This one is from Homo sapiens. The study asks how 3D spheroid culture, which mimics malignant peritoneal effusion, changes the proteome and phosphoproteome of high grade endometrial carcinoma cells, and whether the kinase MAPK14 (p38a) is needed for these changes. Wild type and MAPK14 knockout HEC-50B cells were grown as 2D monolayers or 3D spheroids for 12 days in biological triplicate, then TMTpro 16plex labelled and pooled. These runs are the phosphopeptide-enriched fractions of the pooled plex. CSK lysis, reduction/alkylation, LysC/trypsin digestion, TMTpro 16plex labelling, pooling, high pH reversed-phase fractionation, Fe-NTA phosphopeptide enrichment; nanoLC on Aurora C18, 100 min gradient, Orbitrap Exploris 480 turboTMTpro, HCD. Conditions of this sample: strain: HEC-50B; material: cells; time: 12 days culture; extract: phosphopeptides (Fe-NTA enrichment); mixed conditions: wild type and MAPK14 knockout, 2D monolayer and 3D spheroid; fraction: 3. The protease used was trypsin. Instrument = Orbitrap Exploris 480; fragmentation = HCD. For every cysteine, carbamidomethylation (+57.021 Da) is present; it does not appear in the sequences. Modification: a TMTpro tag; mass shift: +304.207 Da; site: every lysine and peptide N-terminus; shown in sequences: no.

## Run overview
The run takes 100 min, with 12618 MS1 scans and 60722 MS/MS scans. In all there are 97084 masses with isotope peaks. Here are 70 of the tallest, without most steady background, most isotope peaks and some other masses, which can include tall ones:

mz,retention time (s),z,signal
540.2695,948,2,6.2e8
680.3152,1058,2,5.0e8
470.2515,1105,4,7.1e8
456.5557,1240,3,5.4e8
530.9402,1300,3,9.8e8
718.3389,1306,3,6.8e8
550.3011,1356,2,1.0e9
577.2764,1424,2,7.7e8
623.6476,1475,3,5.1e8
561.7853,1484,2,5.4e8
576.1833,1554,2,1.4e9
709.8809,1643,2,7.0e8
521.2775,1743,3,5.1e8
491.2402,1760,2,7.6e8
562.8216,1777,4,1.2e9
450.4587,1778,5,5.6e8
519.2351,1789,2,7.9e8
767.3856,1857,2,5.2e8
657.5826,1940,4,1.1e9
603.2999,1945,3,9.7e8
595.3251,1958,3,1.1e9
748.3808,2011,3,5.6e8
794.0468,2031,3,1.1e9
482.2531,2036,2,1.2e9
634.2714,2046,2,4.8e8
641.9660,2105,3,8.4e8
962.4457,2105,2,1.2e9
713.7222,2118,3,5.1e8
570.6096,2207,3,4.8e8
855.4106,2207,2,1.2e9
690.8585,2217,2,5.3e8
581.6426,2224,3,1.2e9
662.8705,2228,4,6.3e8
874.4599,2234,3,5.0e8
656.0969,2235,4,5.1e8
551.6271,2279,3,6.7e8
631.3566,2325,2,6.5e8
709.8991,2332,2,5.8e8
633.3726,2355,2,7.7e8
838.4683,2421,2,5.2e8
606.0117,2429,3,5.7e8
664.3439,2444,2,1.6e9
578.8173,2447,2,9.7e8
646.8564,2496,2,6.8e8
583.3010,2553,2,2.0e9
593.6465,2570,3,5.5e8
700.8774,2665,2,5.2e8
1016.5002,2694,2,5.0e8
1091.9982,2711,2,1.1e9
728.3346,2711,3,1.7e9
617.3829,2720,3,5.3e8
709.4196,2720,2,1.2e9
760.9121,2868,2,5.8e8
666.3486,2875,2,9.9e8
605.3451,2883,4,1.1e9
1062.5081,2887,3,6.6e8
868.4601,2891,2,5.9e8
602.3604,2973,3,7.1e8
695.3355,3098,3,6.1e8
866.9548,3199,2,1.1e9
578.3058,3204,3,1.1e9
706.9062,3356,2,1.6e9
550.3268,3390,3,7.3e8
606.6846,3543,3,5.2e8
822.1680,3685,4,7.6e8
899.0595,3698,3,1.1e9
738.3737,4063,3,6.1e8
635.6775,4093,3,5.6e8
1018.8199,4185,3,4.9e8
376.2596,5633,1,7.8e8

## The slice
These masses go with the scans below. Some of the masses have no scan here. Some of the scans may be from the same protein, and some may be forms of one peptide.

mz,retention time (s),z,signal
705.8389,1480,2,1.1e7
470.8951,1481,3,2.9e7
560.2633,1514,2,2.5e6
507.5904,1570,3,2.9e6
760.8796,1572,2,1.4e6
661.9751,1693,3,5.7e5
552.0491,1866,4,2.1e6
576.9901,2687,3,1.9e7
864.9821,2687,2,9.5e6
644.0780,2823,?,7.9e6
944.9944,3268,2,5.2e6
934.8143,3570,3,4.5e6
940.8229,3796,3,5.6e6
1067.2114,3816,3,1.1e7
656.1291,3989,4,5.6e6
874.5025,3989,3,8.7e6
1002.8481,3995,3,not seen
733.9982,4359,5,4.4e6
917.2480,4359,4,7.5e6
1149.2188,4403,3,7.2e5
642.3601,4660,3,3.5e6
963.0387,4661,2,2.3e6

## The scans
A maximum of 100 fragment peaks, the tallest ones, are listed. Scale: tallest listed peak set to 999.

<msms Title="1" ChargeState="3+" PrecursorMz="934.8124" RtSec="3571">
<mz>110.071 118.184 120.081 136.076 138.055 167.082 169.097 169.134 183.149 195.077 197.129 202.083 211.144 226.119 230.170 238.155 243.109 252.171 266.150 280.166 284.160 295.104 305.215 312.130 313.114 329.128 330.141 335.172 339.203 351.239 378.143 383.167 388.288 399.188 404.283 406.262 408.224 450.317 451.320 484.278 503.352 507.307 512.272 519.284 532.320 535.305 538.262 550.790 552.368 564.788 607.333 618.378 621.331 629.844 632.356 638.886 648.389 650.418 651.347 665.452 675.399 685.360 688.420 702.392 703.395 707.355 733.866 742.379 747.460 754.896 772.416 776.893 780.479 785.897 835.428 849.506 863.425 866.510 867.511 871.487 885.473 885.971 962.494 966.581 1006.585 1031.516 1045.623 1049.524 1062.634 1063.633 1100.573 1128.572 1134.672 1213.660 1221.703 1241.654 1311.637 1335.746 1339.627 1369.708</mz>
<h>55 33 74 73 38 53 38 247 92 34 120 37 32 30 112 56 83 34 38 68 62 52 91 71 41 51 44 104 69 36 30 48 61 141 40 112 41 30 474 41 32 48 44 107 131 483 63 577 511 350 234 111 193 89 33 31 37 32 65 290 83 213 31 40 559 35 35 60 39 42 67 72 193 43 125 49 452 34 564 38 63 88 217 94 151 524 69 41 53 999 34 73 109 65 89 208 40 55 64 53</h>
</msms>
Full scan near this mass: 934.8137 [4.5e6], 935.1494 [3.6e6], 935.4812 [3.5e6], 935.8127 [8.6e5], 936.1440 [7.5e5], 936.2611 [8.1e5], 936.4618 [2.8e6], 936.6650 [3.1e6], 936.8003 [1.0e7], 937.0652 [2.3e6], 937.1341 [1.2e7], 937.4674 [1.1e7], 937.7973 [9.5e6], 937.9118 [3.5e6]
Proposed peptides: {"TEPACVS(+79.97)PIQNSAPVSDLTK": "99%"}
From: Zinc finger protein basonuclin-2 (BNC2, Q6ZN30)
Marked peaks:
mz,ion
451.320,y(1)
552.368,y(2)
665.452,y(3)
780.479,y(4)
867.511,y(5)
966.581,y(6)
1063.633,y(7)
532.320,y(7)(2+)
1134.672,y(8)
1221.703,y(9)
1335.746,y(10)
406.262,b(1)
535.305,b(2)
632.356,b(3)
703.395,b(4)
863.425,b(5)
962.494,b(6)
1339.627,b(9)
849.506,y(5)-H2O
1045.623,y(7)-H2O
1031.516,b(7)-H3PO4
1128.572,b(8)-H3PO4
1241.654,b(9)-H3PO4
1369.708,b(10)-H3PO4
507.307,a(2)
675.399,a(4)
835.428,a(5)
1311.637,a(9)
169.097,int PA
169.134,int PV-CO
183.149,int PI-CO
197.129,int PV
202.083,int NS
211.144,int PI
243.109,int QN
266.150,int PVS-H2O
284.160,int PVS
312.130,int QNS-H2O
329.128,int PAC
330.141,int QNS
339.203,int PIQ
378.143,int S(+79.97)PI
399.188,int PVSD
512.272,int PVSDL
305.215,cleaved tag

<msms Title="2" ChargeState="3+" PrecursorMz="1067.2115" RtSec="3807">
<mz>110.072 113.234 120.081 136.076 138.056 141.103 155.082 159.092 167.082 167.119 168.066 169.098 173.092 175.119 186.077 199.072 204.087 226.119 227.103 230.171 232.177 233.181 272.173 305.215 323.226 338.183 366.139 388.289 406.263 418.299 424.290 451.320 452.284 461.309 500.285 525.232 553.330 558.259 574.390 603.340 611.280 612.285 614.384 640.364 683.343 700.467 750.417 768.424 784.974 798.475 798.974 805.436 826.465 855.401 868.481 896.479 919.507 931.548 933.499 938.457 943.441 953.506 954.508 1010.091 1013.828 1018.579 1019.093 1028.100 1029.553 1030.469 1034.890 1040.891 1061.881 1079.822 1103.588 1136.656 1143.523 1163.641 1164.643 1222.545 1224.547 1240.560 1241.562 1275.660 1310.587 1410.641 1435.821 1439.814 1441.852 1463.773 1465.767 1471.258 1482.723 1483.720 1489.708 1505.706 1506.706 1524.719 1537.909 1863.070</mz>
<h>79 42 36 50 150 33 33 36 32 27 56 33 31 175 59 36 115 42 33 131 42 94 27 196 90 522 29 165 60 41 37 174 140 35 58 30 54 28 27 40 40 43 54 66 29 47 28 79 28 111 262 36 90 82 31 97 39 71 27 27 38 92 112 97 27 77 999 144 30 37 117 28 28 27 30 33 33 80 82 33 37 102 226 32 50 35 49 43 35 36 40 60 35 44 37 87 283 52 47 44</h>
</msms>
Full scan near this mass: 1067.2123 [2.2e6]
Proposed peptides: {"FTSQQGPIKPVS(+79.97)PNSSPFGTDYR at M+1": "95%"}
From: CTTNBP2 N-terminal-like protein (CTTNBP2NL, Q9P2B4)
Marked peaks:
mz,ion
175.119,y(1)
338.183,y(2)
611.280,y(5)
855.401,y(7)
1240.560,y(11)
452.284,b(1)
553.330,b(2)
640.364,b(3)
768.424,b(4)
896.479,b(5)
953.506,b(6)
1163.641,b(8)
798.475,b(9)(2+)
1222.545,y(11)-H2O
1505.706,y(14)-H3PO4
750.417,b(4)-H2O
1463.773,b(22)-H3PO4(2+)
424.290,a(1)
868.481,a(5)
700.467,int GPIK
120.081,imm. F
136.076,imm. Y
305.215,cleaved tag
612.285,y(5) M+1
798.974,b(9)(2+) M+1
954.508,b(6) M+1
1164.643,b(8) M+1
1241.562,y(11) M+1
1506.706,y(14)-H3PO4 M+1

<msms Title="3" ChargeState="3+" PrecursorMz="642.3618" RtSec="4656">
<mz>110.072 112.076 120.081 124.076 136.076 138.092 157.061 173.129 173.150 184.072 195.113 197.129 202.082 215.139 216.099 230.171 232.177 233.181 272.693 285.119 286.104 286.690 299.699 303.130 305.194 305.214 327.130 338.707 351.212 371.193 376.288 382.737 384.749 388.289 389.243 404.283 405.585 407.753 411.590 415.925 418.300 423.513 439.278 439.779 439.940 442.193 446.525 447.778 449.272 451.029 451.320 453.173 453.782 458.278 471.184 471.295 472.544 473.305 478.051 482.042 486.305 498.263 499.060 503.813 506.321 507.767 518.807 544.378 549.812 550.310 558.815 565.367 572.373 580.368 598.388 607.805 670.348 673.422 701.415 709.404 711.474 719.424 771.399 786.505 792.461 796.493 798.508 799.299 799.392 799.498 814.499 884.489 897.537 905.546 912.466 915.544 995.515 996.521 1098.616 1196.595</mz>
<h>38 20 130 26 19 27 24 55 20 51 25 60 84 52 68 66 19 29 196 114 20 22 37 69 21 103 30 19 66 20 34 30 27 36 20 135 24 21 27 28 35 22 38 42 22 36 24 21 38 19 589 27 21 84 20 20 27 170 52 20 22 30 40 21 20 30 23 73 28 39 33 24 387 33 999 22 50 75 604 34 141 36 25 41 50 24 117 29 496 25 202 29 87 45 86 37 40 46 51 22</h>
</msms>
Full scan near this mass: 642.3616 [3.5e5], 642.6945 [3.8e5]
Proposed peptides: {"VS(+79.97)VELTNSLFK": "99%"}
From: Junction plakoglobin (JUP, P14923)
Marked peaks:
mz,ion
451.320,y(1)
598.388,y(2)
299.699,y(2)(2+)
711.474,y(3)
798.508,y(4)
404.283,b(1)
670.348,b(3)
799.392,b(4)
912.466,b(5)
447.778,y(5)-H2O(2+)
473.305,b(2)-H3PO4
572.373,b(3)-H3PO4
701.415,b(4)-H3PO4
814.499,b(5)-H3PO4
915.544,b(6)-H3PO4
995.515,b(6)-H2O
1196.595,b(8)-H2O
376.288,a(1)
771.399,a(4)
184.072,int NS-H2O
197.129,int LT-H2O
202.082,int NS
215.139,int LT
216.099,int TN
285.119,int TNS-H2O
303.130,int TNS
120.081,imm. F
305.214,cleaved tag
996.521,b(6)-H2O M+1

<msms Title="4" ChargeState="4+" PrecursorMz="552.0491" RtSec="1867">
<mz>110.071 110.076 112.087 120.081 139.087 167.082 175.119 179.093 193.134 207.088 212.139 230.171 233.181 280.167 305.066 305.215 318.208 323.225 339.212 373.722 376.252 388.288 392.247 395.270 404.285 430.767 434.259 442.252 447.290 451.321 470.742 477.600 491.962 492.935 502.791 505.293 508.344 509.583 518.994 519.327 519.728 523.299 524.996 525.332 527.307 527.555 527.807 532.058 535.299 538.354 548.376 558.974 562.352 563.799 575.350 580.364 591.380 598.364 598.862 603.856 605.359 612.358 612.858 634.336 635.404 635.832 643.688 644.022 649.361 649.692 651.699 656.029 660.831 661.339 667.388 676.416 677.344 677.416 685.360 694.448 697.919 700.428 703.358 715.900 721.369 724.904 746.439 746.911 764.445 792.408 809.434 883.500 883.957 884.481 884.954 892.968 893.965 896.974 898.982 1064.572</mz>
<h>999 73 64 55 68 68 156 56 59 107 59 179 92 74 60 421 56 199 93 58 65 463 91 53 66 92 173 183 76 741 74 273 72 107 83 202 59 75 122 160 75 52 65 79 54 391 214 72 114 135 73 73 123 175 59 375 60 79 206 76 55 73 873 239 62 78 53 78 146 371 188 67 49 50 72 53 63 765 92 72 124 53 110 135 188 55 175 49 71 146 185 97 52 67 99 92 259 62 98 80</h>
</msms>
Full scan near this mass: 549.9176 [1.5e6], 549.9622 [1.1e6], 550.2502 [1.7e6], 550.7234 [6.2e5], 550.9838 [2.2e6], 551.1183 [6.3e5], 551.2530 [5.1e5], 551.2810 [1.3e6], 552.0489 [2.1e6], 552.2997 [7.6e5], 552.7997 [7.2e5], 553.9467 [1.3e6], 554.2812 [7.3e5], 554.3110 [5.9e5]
Proposed peptides: {"EAESAKHS(+79.97)PEK": "99%"}
From: TBC1 domain family member 8B (TBC1D8B, Q0IIM8)
Marked peaks:
mz,ion
451.321,y(1)
580.364,y(2)
677.416,y(3)
339.212,y(3)(2+)
434.259,b(1)
505.293,b(2)
634.336,b(3)
721.369,b(4)
792.408,b(5)
612.858,b(6)(2+)
562.352,y(2)-H2O
746.439,y(4)-H3PO4
373.722,y(4)-H3PO4(2+)
883.500,y(5)-H3PO4
442.252,y(5)-H3PO4(2+)
703.358,b(4)-H2O
603.856,b(6)-H2O(2+)
715.900,b(8)-H3PO4(2+)
527.555,p-H3PO4(4+)
305.066,int HS(+79.97)
591.380,int SAK
110.071,imm. H
305.215,cleaved tag
527.807,p-H3PO4(4+) M+1

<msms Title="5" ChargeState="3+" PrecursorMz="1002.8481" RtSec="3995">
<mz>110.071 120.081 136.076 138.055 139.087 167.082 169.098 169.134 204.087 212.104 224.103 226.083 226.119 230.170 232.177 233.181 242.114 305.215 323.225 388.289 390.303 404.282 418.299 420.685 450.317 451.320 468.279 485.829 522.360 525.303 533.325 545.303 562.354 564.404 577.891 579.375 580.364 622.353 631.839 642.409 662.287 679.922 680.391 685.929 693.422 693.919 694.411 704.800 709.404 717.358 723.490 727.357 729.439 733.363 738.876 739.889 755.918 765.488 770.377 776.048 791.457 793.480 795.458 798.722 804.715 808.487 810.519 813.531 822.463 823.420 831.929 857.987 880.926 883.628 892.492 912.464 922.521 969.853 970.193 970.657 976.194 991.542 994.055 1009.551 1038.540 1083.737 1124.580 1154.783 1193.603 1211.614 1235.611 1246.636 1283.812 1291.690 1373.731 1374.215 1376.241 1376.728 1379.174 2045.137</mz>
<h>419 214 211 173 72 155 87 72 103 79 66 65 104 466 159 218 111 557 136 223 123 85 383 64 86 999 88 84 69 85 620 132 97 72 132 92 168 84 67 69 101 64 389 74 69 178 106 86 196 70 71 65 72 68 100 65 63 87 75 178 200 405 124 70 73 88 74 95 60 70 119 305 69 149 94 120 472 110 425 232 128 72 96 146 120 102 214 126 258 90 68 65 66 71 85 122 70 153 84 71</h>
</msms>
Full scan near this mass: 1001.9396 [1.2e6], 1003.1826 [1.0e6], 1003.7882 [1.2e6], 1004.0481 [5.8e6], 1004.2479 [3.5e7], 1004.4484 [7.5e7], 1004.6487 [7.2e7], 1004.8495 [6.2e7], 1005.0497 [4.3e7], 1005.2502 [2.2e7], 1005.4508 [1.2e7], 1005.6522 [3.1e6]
Proposed peptides: {"LDFIESDS(+79.97)PCSSEALSKK at M+1": "98%"}
From: Eukaryotic translation initiation factor 4 gamma 3 (EIF4G3, O43432)
Marked peaks:
mz,ion
451.320,y(1)
883.628,y(2)
970.657,y(3)
485.829,y(3)(2+)
1083.737,y(4)
1154.783,y(5)
577.891,y(5)(2+)
1283.812,y(6)
642.409,y(6)(2+)
685.929,y(7)(2+)
729.439,y(8)(2+)
857.987,y(10)(2+)
418.299,b(1)
533.325,b(2)
680.391,b(3)
793.480,b(4)
922.521,b(5)
1009.551,b(6)
1124.580,b(7)
892.492,y(11)-H3PO4(2+)
991.542,b(6)-H2O
1193.603,b(8)-H3PO4
390.303,a(1)
765.488,a(4)
969.853,p-H3PO4(3+)
120.081,imm. F
305.215,cleaved tag
970.193,p-H3PO4(3+) M+1

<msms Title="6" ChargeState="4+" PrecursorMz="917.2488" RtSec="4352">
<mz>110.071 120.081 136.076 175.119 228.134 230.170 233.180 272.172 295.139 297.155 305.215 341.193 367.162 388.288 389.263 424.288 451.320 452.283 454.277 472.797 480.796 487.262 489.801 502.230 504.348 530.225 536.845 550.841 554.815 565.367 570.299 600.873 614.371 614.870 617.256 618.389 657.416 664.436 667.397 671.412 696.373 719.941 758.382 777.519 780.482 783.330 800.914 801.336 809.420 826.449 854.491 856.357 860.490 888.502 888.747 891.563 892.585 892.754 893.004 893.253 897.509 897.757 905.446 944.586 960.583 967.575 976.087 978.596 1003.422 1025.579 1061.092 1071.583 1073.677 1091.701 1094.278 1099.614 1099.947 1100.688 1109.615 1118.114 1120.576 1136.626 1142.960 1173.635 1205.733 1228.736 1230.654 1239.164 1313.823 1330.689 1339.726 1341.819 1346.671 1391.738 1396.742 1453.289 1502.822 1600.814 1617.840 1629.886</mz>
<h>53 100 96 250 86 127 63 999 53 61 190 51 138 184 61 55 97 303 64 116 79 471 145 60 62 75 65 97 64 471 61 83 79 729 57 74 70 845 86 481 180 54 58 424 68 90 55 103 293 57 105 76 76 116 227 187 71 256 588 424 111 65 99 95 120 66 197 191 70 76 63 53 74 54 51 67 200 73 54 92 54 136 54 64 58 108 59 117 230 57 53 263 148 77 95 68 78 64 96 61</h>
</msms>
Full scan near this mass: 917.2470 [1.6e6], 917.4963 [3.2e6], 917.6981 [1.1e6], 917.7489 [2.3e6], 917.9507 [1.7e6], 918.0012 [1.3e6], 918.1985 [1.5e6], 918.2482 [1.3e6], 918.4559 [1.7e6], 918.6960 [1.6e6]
Proposed peptides: {"FIVLNSLNQNAKPEGPEQAELGRLS(+79.97)PR": "99%"}
From: B-cell lymphoma 6 protein (BCL6, P41182)
Marked peaks:
mz,ion
175.119,y(1)
272.172,y(2)
452.283,b(1)
565.367,b(2)
664.436,b(3)
777.519,b(4)
891.563,b(5)
978.596,b(6)
1205.733,b(8)
976.087,b(12)(2+)
341.193,y(3)-H3PO4
454.277,y(4)-H3PO4
667.397,y(6)-H3PO4
780.482,y(7)-H3PO4
554.815,y(10)-H3PO4(2+)
1391.738,y(13)-H3PO4
696.373,y(13)-H3PO4(2+)
1617.840,y(15)-H3PO4
809.420,y(15)-H3PO4(2+)
1025.579,y(16)-H3PO4(2+)
1061.092,y(17)-H3PO4(2+)
1118.114,y(18)-H3PO4(2+)
1239.164,y(20)-H3PO4(2+)
960.583,b(6)-H2O
1073.677,b(7)-H2O
967.575,b(12)-NH3(2+)
424.288,a(1)
892.754,p-H3PO4(4+)
228.134,int LN
504.348,int AK
618.389,int NAK
120.081,imm. F
305.215,cleaved tag
893.004,p-H3PO4(4+) M+1
893.253,p-H3PO4(4+) M+2

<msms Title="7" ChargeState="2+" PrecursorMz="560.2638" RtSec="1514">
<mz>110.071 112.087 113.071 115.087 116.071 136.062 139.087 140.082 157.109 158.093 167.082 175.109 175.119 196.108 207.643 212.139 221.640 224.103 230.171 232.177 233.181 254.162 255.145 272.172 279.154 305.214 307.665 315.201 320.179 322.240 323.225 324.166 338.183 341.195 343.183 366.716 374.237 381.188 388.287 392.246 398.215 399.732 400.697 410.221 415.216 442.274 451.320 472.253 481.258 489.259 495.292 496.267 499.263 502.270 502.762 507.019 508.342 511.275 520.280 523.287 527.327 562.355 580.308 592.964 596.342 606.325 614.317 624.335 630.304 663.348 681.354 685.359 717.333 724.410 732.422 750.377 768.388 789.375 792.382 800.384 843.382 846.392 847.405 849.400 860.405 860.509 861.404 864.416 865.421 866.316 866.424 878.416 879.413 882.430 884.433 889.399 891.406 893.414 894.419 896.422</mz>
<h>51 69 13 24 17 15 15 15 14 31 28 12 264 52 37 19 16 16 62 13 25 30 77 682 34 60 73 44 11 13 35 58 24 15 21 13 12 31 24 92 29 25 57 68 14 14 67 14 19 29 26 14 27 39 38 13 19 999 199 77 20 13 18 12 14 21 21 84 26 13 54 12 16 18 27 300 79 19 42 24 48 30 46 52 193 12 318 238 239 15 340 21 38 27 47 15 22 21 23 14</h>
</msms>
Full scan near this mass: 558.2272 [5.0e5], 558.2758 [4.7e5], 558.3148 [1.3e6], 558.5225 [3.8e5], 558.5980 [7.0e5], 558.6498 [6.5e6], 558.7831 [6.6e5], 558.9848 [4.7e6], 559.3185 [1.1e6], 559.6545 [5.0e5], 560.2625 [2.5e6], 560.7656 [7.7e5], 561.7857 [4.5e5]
Proposed peptides: {"SMTGS(+79.97)PR": "99%"}
From: B-cell lymphoma 6 protein (BCL6, P41182)
Marked peaks:
mz,ion
175.119,y(1)
272.172,y(2)
392.246,b(1)
523.287,b(2)
624.335,b(3)
681.354,b(4)
157.109,y(1)-H2O
158.093,y(1)-NH3
254.162,y(2)-H2O
255.145,y(2)-NH3
341.195,y(3)-H3PO4
398.215,y(4)-H3PO4
499.263,y(5)-H3PO4
630.304,y(6)-H3PO4
606.325,b(3)-H2O
663.348,b(4)-H2O
750.377,b(5)-H3PO4
495.292,a(2)
596.342,a(3)
511.275,p-H3PO4(2+)
112.087,imm. R-NH3
305.214,cleaved tag

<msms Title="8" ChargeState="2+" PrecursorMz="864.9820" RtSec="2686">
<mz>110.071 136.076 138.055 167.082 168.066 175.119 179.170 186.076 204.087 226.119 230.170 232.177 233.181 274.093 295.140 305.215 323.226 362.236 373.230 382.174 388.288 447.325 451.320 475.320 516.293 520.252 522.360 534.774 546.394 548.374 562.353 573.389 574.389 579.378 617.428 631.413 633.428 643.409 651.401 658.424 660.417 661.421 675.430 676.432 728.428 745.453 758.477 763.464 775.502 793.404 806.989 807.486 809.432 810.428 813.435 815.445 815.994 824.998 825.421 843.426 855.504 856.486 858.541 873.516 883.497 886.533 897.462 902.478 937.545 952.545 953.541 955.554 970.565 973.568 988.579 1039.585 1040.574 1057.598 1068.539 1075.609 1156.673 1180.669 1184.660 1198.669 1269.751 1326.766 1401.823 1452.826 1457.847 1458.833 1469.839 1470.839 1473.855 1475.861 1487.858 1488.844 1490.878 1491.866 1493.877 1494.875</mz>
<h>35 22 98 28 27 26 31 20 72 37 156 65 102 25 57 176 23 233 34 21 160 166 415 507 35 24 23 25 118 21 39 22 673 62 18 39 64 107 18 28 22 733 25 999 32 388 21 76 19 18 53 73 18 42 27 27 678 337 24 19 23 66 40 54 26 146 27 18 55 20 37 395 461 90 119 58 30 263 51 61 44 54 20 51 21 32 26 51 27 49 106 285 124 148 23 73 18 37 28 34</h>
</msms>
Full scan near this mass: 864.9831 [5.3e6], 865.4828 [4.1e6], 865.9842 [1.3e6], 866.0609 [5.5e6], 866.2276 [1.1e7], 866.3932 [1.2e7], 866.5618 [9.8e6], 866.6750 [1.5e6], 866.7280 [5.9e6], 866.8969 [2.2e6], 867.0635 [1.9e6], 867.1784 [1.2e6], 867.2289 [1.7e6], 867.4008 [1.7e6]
Proposed peptides: {"GLVSPQS(+79.97)PQK": "99%"}
From: B-cell lymphoma 6 protein (BCL6, P41182)
Marked peaks:
mz,ion
451.320,y(1)
579.378,y(2)
676.432,y(3)
843.426,y(4)
1068.539,y(6)
534.774,y(6)(2+)
362.236,b(1)
475.320,b(2)
574.389,b(3)
661.421,b(4)
758.477,b(5)
886.533,b(6)
562.353,y(2)-NH3
658.424,y(3)-H2O
745.453,y(4)-H3PO4
825.421,y(4)-H2O
873.516,y(5)-H3PO4
970.565,y(6)-H3PO4
1057.598,y(7)-H3PO4
1156.673,y(8)-H3PO4
1269.751,y(9)-H3PO4
643.409,b(4)-H2O
955.554,b(7)-H3PO4
1180.669,b(9)-H3PO4
447.325,a(2)
546.394,a(3)
633.428,a(4)
858.541,a(6)
815.994,p-H3PO4(2+)
226.119,int PQ
305.215,cleaved tag

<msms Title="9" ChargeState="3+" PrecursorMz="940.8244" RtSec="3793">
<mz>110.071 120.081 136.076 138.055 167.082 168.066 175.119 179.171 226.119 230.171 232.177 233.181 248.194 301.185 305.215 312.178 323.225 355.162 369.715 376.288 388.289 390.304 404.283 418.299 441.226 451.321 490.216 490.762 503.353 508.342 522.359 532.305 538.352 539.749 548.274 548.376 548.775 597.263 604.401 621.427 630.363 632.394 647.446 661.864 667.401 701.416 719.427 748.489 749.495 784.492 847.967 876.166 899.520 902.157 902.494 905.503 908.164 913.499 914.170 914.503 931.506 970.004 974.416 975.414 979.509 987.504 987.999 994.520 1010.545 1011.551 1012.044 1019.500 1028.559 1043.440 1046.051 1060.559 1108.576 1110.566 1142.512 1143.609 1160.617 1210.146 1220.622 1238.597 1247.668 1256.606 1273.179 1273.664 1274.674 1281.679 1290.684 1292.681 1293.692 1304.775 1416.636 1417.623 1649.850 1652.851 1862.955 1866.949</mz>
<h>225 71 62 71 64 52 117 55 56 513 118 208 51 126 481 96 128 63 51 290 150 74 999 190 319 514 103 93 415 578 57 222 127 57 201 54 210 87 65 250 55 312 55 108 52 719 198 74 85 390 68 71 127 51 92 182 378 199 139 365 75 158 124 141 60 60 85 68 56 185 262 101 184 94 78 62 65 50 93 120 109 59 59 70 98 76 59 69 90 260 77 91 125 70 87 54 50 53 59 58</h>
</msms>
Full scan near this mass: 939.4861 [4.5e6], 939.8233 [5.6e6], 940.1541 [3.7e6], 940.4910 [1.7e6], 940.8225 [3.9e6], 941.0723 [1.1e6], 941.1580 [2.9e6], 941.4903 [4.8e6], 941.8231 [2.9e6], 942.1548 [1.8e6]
Proposed peptides: {"VVES(+79.97)PDFSKDEDYLGK": "95%"}
From: SEC23-interacting protein (SEC23IP, Q9Y6Y8)
Marked peaks:
mz,ion
451.321,y(1)
508.342,y(2)
621.427,y(3)
784.492,y(4)
899.520,y(5)
1028.559,y(6)
905.503,y(10)(2+)
404.283,b(1)
503.353,b(2)
632.394,b(3)
1010.545,y(6)-H2O
1046.051,y(13)-H3PO4(2+)
1110.566,y(14)-H3PO4(2+)
701.416,b(4)-H3PO4
913.499,b(6)-H3PO4
1060.559,b(7)-H3PO4
847.967,b(10)-H3PO4(2+)
970.004,b(12)-H3PO4(2+)
376.288,a(1)
604.401,a(3)
908.164,p-H3PO4(3+)
994.520,int PDFSKD
120.081,imm. F
136.076,imm. Y
305.215,cleaved tag

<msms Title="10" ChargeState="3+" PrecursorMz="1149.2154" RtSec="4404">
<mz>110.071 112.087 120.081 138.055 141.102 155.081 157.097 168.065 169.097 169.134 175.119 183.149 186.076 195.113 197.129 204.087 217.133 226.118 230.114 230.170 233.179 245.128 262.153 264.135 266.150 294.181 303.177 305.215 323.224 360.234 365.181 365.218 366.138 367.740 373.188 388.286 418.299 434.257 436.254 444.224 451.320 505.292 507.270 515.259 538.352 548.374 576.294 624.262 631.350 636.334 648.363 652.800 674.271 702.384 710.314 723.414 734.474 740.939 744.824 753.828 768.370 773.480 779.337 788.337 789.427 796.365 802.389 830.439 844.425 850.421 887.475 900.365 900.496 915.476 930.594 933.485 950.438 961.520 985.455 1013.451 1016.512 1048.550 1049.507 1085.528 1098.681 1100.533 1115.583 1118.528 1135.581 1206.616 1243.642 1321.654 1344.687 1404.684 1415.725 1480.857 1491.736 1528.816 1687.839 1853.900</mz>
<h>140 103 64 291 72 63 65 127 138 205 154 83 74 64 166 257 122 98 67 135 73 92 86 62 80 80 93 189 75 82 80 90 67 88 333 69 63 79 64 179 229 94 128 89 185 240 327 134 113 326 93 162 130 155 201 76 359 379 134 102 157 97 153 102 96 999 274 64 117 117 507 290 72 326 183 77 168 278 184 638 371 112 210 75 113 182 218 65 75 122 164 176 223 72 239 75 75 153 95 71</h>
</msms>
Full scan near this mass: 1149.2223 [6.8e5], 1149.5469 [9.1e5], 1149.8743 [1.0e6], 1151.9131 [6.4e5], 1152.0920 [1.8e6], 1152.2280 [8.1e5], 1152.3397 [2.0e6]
Proposed peptides: {"EAMCPGVS(+79.97)GEDSSLLLATQVEGQATNLQR": "95%"}
From: Junction plakoglobin (JUP, P14923)
Marked peaks:
mz,ion
175.119,y(1)
303.177,y(2)
631.350,y(5)
702.384,y(6)
830.439,y(7)
887.475,y(8)
1016.512,y(9)
1115.583,y(10)
1243.642,y(11)
1344.687,y(12)
1415.725,y(13)
1528.816,y(14)
434.257,b(1)
505.292,b(2)
636.334,b(3)
796.365,b(4)
950.438,b(6)
1049.507,b(7)
1118.528,b(8)-H3PO4
768.370,a(4)
112.087,imm. R-NH3
305.215,cleaved tag

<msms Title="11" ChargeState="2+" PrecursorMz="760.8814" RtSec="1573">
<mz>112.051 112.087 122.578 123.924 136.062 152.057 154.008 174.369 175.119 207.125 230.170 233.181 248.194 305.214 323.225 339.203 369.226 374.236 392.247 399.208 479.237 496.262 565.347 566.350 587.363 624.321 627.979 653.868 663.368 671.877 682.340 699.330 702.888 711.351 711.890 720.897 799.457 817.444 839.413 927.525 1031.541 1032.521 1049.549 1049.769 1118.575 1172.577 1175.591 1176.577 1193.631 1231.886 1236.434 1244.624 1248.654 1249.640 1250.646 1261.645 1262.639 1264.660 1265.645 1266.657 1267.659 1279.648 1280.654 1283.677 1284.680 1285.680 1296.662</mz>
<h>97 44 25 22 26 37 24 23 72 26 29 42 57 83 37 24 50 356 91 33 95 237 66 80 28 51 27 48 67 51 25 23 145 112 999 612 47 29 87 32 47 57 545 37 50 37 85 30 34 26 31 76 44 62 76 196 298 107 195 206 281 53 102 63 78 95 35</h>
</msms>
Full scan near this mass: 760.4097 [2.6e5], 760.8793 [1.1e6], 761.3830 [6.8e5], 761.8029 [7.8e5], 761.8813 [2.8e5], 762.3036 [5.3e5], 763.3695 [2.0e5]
Proposed peptides: {"S(+79.97)PLQSQPHSR": "99%"}
From: Ena/VASP-like protein (EVL, Q9UI08)
Marked peaks:
mz,ion
175.119,y(1)
399.208,y(3)
496.262,y(4)
624.321,y(5)
711.351,y(6)
839.413,y(7)
1049.549,y(9)
682.340,b(3)
479.237,y(4)-NH3
1031.541,y(9)-H2O
1032.521,y(9)-NH3
799.457,b(5)-H3PO4
927.525,b(6)-H3PO4
1248.654,b(9)-H3PO4
711.890,p-H3PO4(2+)
339.203,int PLQ
112.087,imm. R-NH3
305.214,cleaved tag

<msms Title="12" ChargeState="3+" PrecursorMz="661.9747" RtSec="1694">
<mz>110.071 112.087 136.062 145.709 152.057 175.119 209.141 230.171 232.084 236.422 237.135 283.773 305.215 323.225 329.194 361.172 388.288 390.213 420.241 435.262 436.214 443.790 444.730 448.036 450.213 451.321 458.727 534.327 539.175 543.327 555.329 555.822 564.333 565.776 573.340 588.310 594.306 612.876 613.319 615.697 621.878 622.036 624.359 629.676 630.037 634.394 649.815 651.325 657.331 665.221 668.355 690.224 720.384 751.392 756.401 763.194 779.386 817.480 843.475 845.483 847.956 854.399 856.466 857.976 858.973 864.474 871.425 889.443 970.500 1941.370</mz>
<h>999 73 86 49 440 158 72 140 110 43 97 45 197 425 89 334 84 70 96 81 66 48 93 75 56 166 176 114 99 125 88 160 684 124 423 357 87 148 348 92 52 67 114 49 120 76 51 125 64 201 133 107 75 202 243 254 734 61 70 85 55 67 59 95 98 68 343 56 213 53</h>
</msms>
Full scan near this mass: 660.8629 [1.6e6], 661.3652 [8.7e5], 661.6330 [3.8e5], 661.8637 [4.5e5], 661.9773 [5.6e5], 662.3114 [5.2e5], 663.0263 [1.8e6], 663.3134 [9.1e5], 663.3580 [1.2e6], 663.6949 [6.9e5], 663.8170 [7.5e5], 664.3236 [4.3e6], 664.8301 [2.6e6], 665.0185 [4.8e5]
Proposed peptides: {"DSSGQHVDVS(+79.97)PTSQR": "99%"}
From: Aconitate hydratase, mitochondrial (ACO2, Q99798)
Marked peaks:
mz,ion
175.119,y(1)
390.213,y(3)
588.310,y(5)
420.241,b(1)
594.306,b(3)
651.325,b(4)
779.386,b(5)
458.727,b(6)(2+)
565.776,b(8)(2+)
657.331,y(6)-H3PO4
756.401,y(7)-H3PO4
871.425,y(8)-H3PO4
436.214,y(8)-H3PO4(2+)
970.500,y(9)-H3PO4
450.213,b(6)-NH3(2+)
649.815,b(10)-H3PO4(2+)
751.392,a(5)
110.071,imm. H
112.087,imm. R-NH3
305.215,cleaved tag

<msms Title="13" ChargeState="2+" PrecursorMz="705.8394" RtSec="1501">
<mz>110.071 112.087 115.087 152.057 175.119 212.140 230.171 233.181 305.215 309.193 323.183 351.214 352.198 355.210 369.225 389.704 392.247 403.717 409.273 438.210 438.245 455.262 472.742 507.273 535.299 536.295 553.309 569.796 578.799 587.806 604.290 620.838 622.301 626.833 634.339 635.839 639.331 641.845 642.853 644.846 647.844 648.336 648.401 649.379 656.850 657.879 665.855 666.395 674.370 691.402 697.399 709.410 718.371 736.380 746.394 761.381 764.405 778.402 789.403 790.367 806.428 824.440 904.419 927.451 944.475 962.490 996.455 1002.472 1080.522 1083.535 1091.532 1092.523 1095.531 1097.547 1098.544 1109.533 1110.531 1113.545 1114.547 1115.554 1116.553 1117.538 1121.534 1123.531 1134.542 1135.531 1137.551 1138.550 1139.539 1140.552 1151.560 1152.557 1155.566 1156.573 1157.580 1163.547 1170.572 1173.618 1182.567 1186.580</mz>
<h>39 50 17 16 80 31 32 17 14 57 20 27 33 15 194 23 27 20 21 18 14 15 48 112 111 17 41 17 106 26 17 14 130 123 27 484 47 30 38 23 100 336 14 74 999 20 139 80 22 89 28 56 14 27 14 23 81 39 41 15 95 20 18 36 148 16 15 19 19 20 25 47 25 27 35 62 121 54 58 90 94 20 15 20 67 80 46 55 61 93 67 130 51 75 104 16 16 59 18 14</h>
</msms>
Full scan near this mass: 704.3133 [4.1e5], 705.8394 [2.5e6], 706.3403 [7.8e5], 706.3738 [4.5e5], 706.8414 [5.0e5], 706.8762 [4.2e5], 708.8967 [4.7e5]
Proposed peptides: {"SDDRPS(+79.97)PPR": "99%"}
From: RNA-binding protein 10 (RBM10, P98175)
Marked peaks:
mz,ion
175.119,y(1)
369.225,y(3)
392.247,b(1)
507.273,b(2)
622.301,b(3)
778.402,b(4)
389.704,b(4)(2+)
351.214,y(3)-H2O
352.198,y(3)-NH3
438.245,y(4)-H3PO4
535.299,y(5)-H3PO4
691.402,y(6)-H3PO4
806.428,y(7)-H3PO4
403.717,y(7)-H3PO4(2+)
604.290,b(3)-H2O
761.381,b(4)-NH3
944.475,b(6)-H3PO4
472.742,b(6)-H3PO4(2+)
569.796,b(8)-H3PO4(2+)
656.850,p-H3PO4(2+)
112.087,imm. R-NH3
305.215,cleaved tag

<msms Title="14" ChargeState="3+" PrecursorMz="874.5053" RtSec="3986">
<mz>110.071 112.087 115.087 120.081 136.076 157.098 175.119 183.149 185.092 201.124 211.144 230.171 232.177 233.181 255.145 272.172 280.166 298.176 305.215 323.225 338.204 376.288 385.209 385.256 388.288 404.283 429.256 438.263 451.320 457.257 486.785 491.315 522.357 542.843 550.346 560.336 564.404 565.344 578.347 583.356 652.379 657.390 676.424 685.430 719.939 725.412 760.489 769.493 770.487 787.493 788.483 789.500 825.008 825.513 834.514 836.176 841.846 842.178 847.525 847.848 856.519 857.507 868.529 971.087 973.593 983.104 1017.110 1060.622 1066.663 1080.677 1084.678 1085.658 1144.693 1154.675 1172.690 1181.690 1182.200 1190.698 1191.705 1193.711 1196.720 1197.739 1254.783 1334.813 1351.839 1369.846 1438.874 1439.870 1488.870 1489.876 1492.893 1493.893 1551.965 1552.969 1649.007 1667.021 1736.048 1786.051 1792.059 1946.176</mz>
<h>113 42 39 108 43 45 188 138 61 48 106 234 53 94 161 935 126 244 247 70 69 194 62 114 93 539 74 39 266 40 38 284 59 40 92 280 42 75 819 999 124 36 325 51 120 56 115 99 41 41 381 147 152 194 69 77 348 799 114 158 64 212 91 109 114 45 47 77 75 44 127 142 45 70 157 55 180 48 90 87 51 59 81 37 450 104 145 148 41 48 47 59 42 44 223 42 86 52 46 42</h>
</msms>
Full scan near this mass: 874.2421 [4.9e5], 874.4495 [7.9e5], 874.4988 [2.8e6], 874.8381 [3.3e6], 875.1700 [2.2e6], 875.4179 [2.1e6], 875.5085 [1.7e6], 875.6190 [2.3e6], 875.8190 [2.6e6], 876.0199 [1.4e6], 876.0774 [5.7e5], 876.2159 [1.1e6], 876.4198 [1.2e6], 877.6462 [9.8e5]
Proposed peptides: {"VSSPLSPLSPGIKS(+79.97)PTIPR": "99%"}
From: CTTNBP2 N-terminal-like protein (CTTNBP2NL, Q9P2B4)
Marked peaks:
mz,ion
175.119,y(1)
272.172,y(2)
385.256,y(3)
583.356,y(5)
725.412,y(10)(2+)
404.283,b(1)
491.315,b(2)
578.347,b(3)
788.483,b(5)
1085.658,b(8)
1172.690,b(9)
255.145,y(2)-NH3
565.344,y(5)-H2O
652.379,y(6)-H3PO4
1084.678,y(7)-H3PO4
542.843,y(7)-H3PO4(2+)
1254.783,y(9)-H3PO4
1351.839,y(10)-H3PO4
676.424,y(10)-H3PO4(2+)
1438.874,y(11)-H3PO4
719.939,y(11)-H3PO4(2+)
1551.965,y(12)-H3PO4
1649.007,y(13)-H3PO4
825.008,y(13)-H3PO4(2+)
1736.048,y(14)-H3PO4
868.529,y(14)-H3PO4(2+)
1946.176,y(16)-H3PO4
973.593,y(16)-H3PO4(2+)
1017.110,y(17)-H3PO4(2+)
1060.622,y(18)-H3PO4(2+)
560.336,b(3)-H2O
657.390,b(4)-H2O
857.507,b(6)-H2O
1154.675,b(9)-H2O
971.087,b(14)-H3PO4(2+)
376.288,a(1)
760.489,a(5)
1144.693,a(9)
841.846,p-H3PO4(3+)
157.098,int SP-CO
183.149,int PL-CO
185.092,int SP
201.124,int LS
211.144,int PL
280.166,int SPL-H2O
298.176,int SPL
385.209,int SSPL
112.087,imm. R-NH3
305.215,cleaved tag
825.513,y(13)-H3PO4(2+) M+1
842.178,p-H3PO4(3+) M+1
1439.870,y(11)-H3PO4 M+1
1552.969,y(12)-H3PO4 M+1

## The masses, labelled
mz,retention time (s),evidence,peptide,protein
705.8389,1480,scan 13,SDDRPS(+79.97)PPR,RBM10
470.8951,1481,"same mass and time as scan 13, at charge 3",SDDRPS(+79.97)PPR,RBM10
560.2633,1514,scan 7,SMTGS(+79.97)PR,BCL6
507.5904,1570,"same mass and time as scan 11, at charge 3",S(+79.97)PLQSQPHSR,EVL
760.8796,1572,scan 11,S(+79.97)PLQSQPHSR,EVL
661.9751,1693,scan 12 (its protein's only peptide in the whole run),DSSGQHVDVS(+79.97)PTSQR,ACO2 (rests on one peptide)
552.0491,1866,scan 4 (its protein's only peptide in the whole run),EAESAKHS(+79.97)PEK,TBC1D8B (rests on one peptide)
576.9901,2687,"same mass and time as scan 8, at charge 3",GLVSPQS(+79.97)PQK,BCL6
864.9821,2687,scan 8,GLVSPQS(+79.97)PQK,BCL6
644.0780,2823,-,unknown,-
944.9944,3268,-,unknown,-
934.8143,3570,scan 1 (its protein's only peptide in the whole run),TEPACVS(+79.97)PIQNSAPVSDLTK,BNC2 (rests on one peptide)
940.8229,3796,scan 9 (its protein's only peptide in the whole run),VVES(+79.97)PDFSKDEDYLGK,SEC23IP (rests on one peptide)
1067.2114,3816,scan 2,FTSQQGPIKPVS(+79.97)PNSSPFGTDYR at M+1,CTTNBP2NL
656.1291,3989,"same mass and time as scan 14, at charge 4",VSSPLSPLSPGIKS(+79.97)PTIPR,CTTNBP2NL
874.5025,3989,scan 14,VSSPLSPLSPGIKS(+79.97)PTIPR,CTTNBP2NL
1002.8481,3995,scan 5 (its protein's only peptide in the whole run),LDFIESDS(+79.97)PCSSEALSKK at M+1,EIF4G3 (rests on one peptide)
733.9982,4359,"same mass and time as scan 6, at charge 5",FIVLNSLNQNAKPEGPEQAELGRLS(+79.97)PR,BCL6
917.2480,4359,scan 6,FIVLNSLNQNAKPEGPEQAELGRLS(+79.97)PR,BCL6
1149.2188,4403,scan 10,EAMCPGVS(+79.97)GEDSSLLLATQVEGQATNLQR,JUP
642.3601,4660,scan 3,VS(+79.97)VELTNSLFK,JUP
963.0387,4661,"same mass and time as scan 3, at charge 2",VS(+79.97)VELTNSLFK,JUP

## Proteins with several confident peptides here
- Scans 2 and 14: 2 peptides of CTTNBP2 N-terminal-like protein (CTTNBP2NL, Q9P2B4). These scans cover residues 512-534 and 555-573 of its 639 residues.
- Scans 3 and 10: 2 peptides of Junction plakoglobin (JUP, P14923). These scans cover residues 87-115 and 664-674 of its 745 residues.
- Scans 6, 7 and 8: 3 peptides of B-cell lymphoma 6 protein (BCL6, P41182). These scans cover residues 327-336, 380-406 and 453-459 of its 706 residues.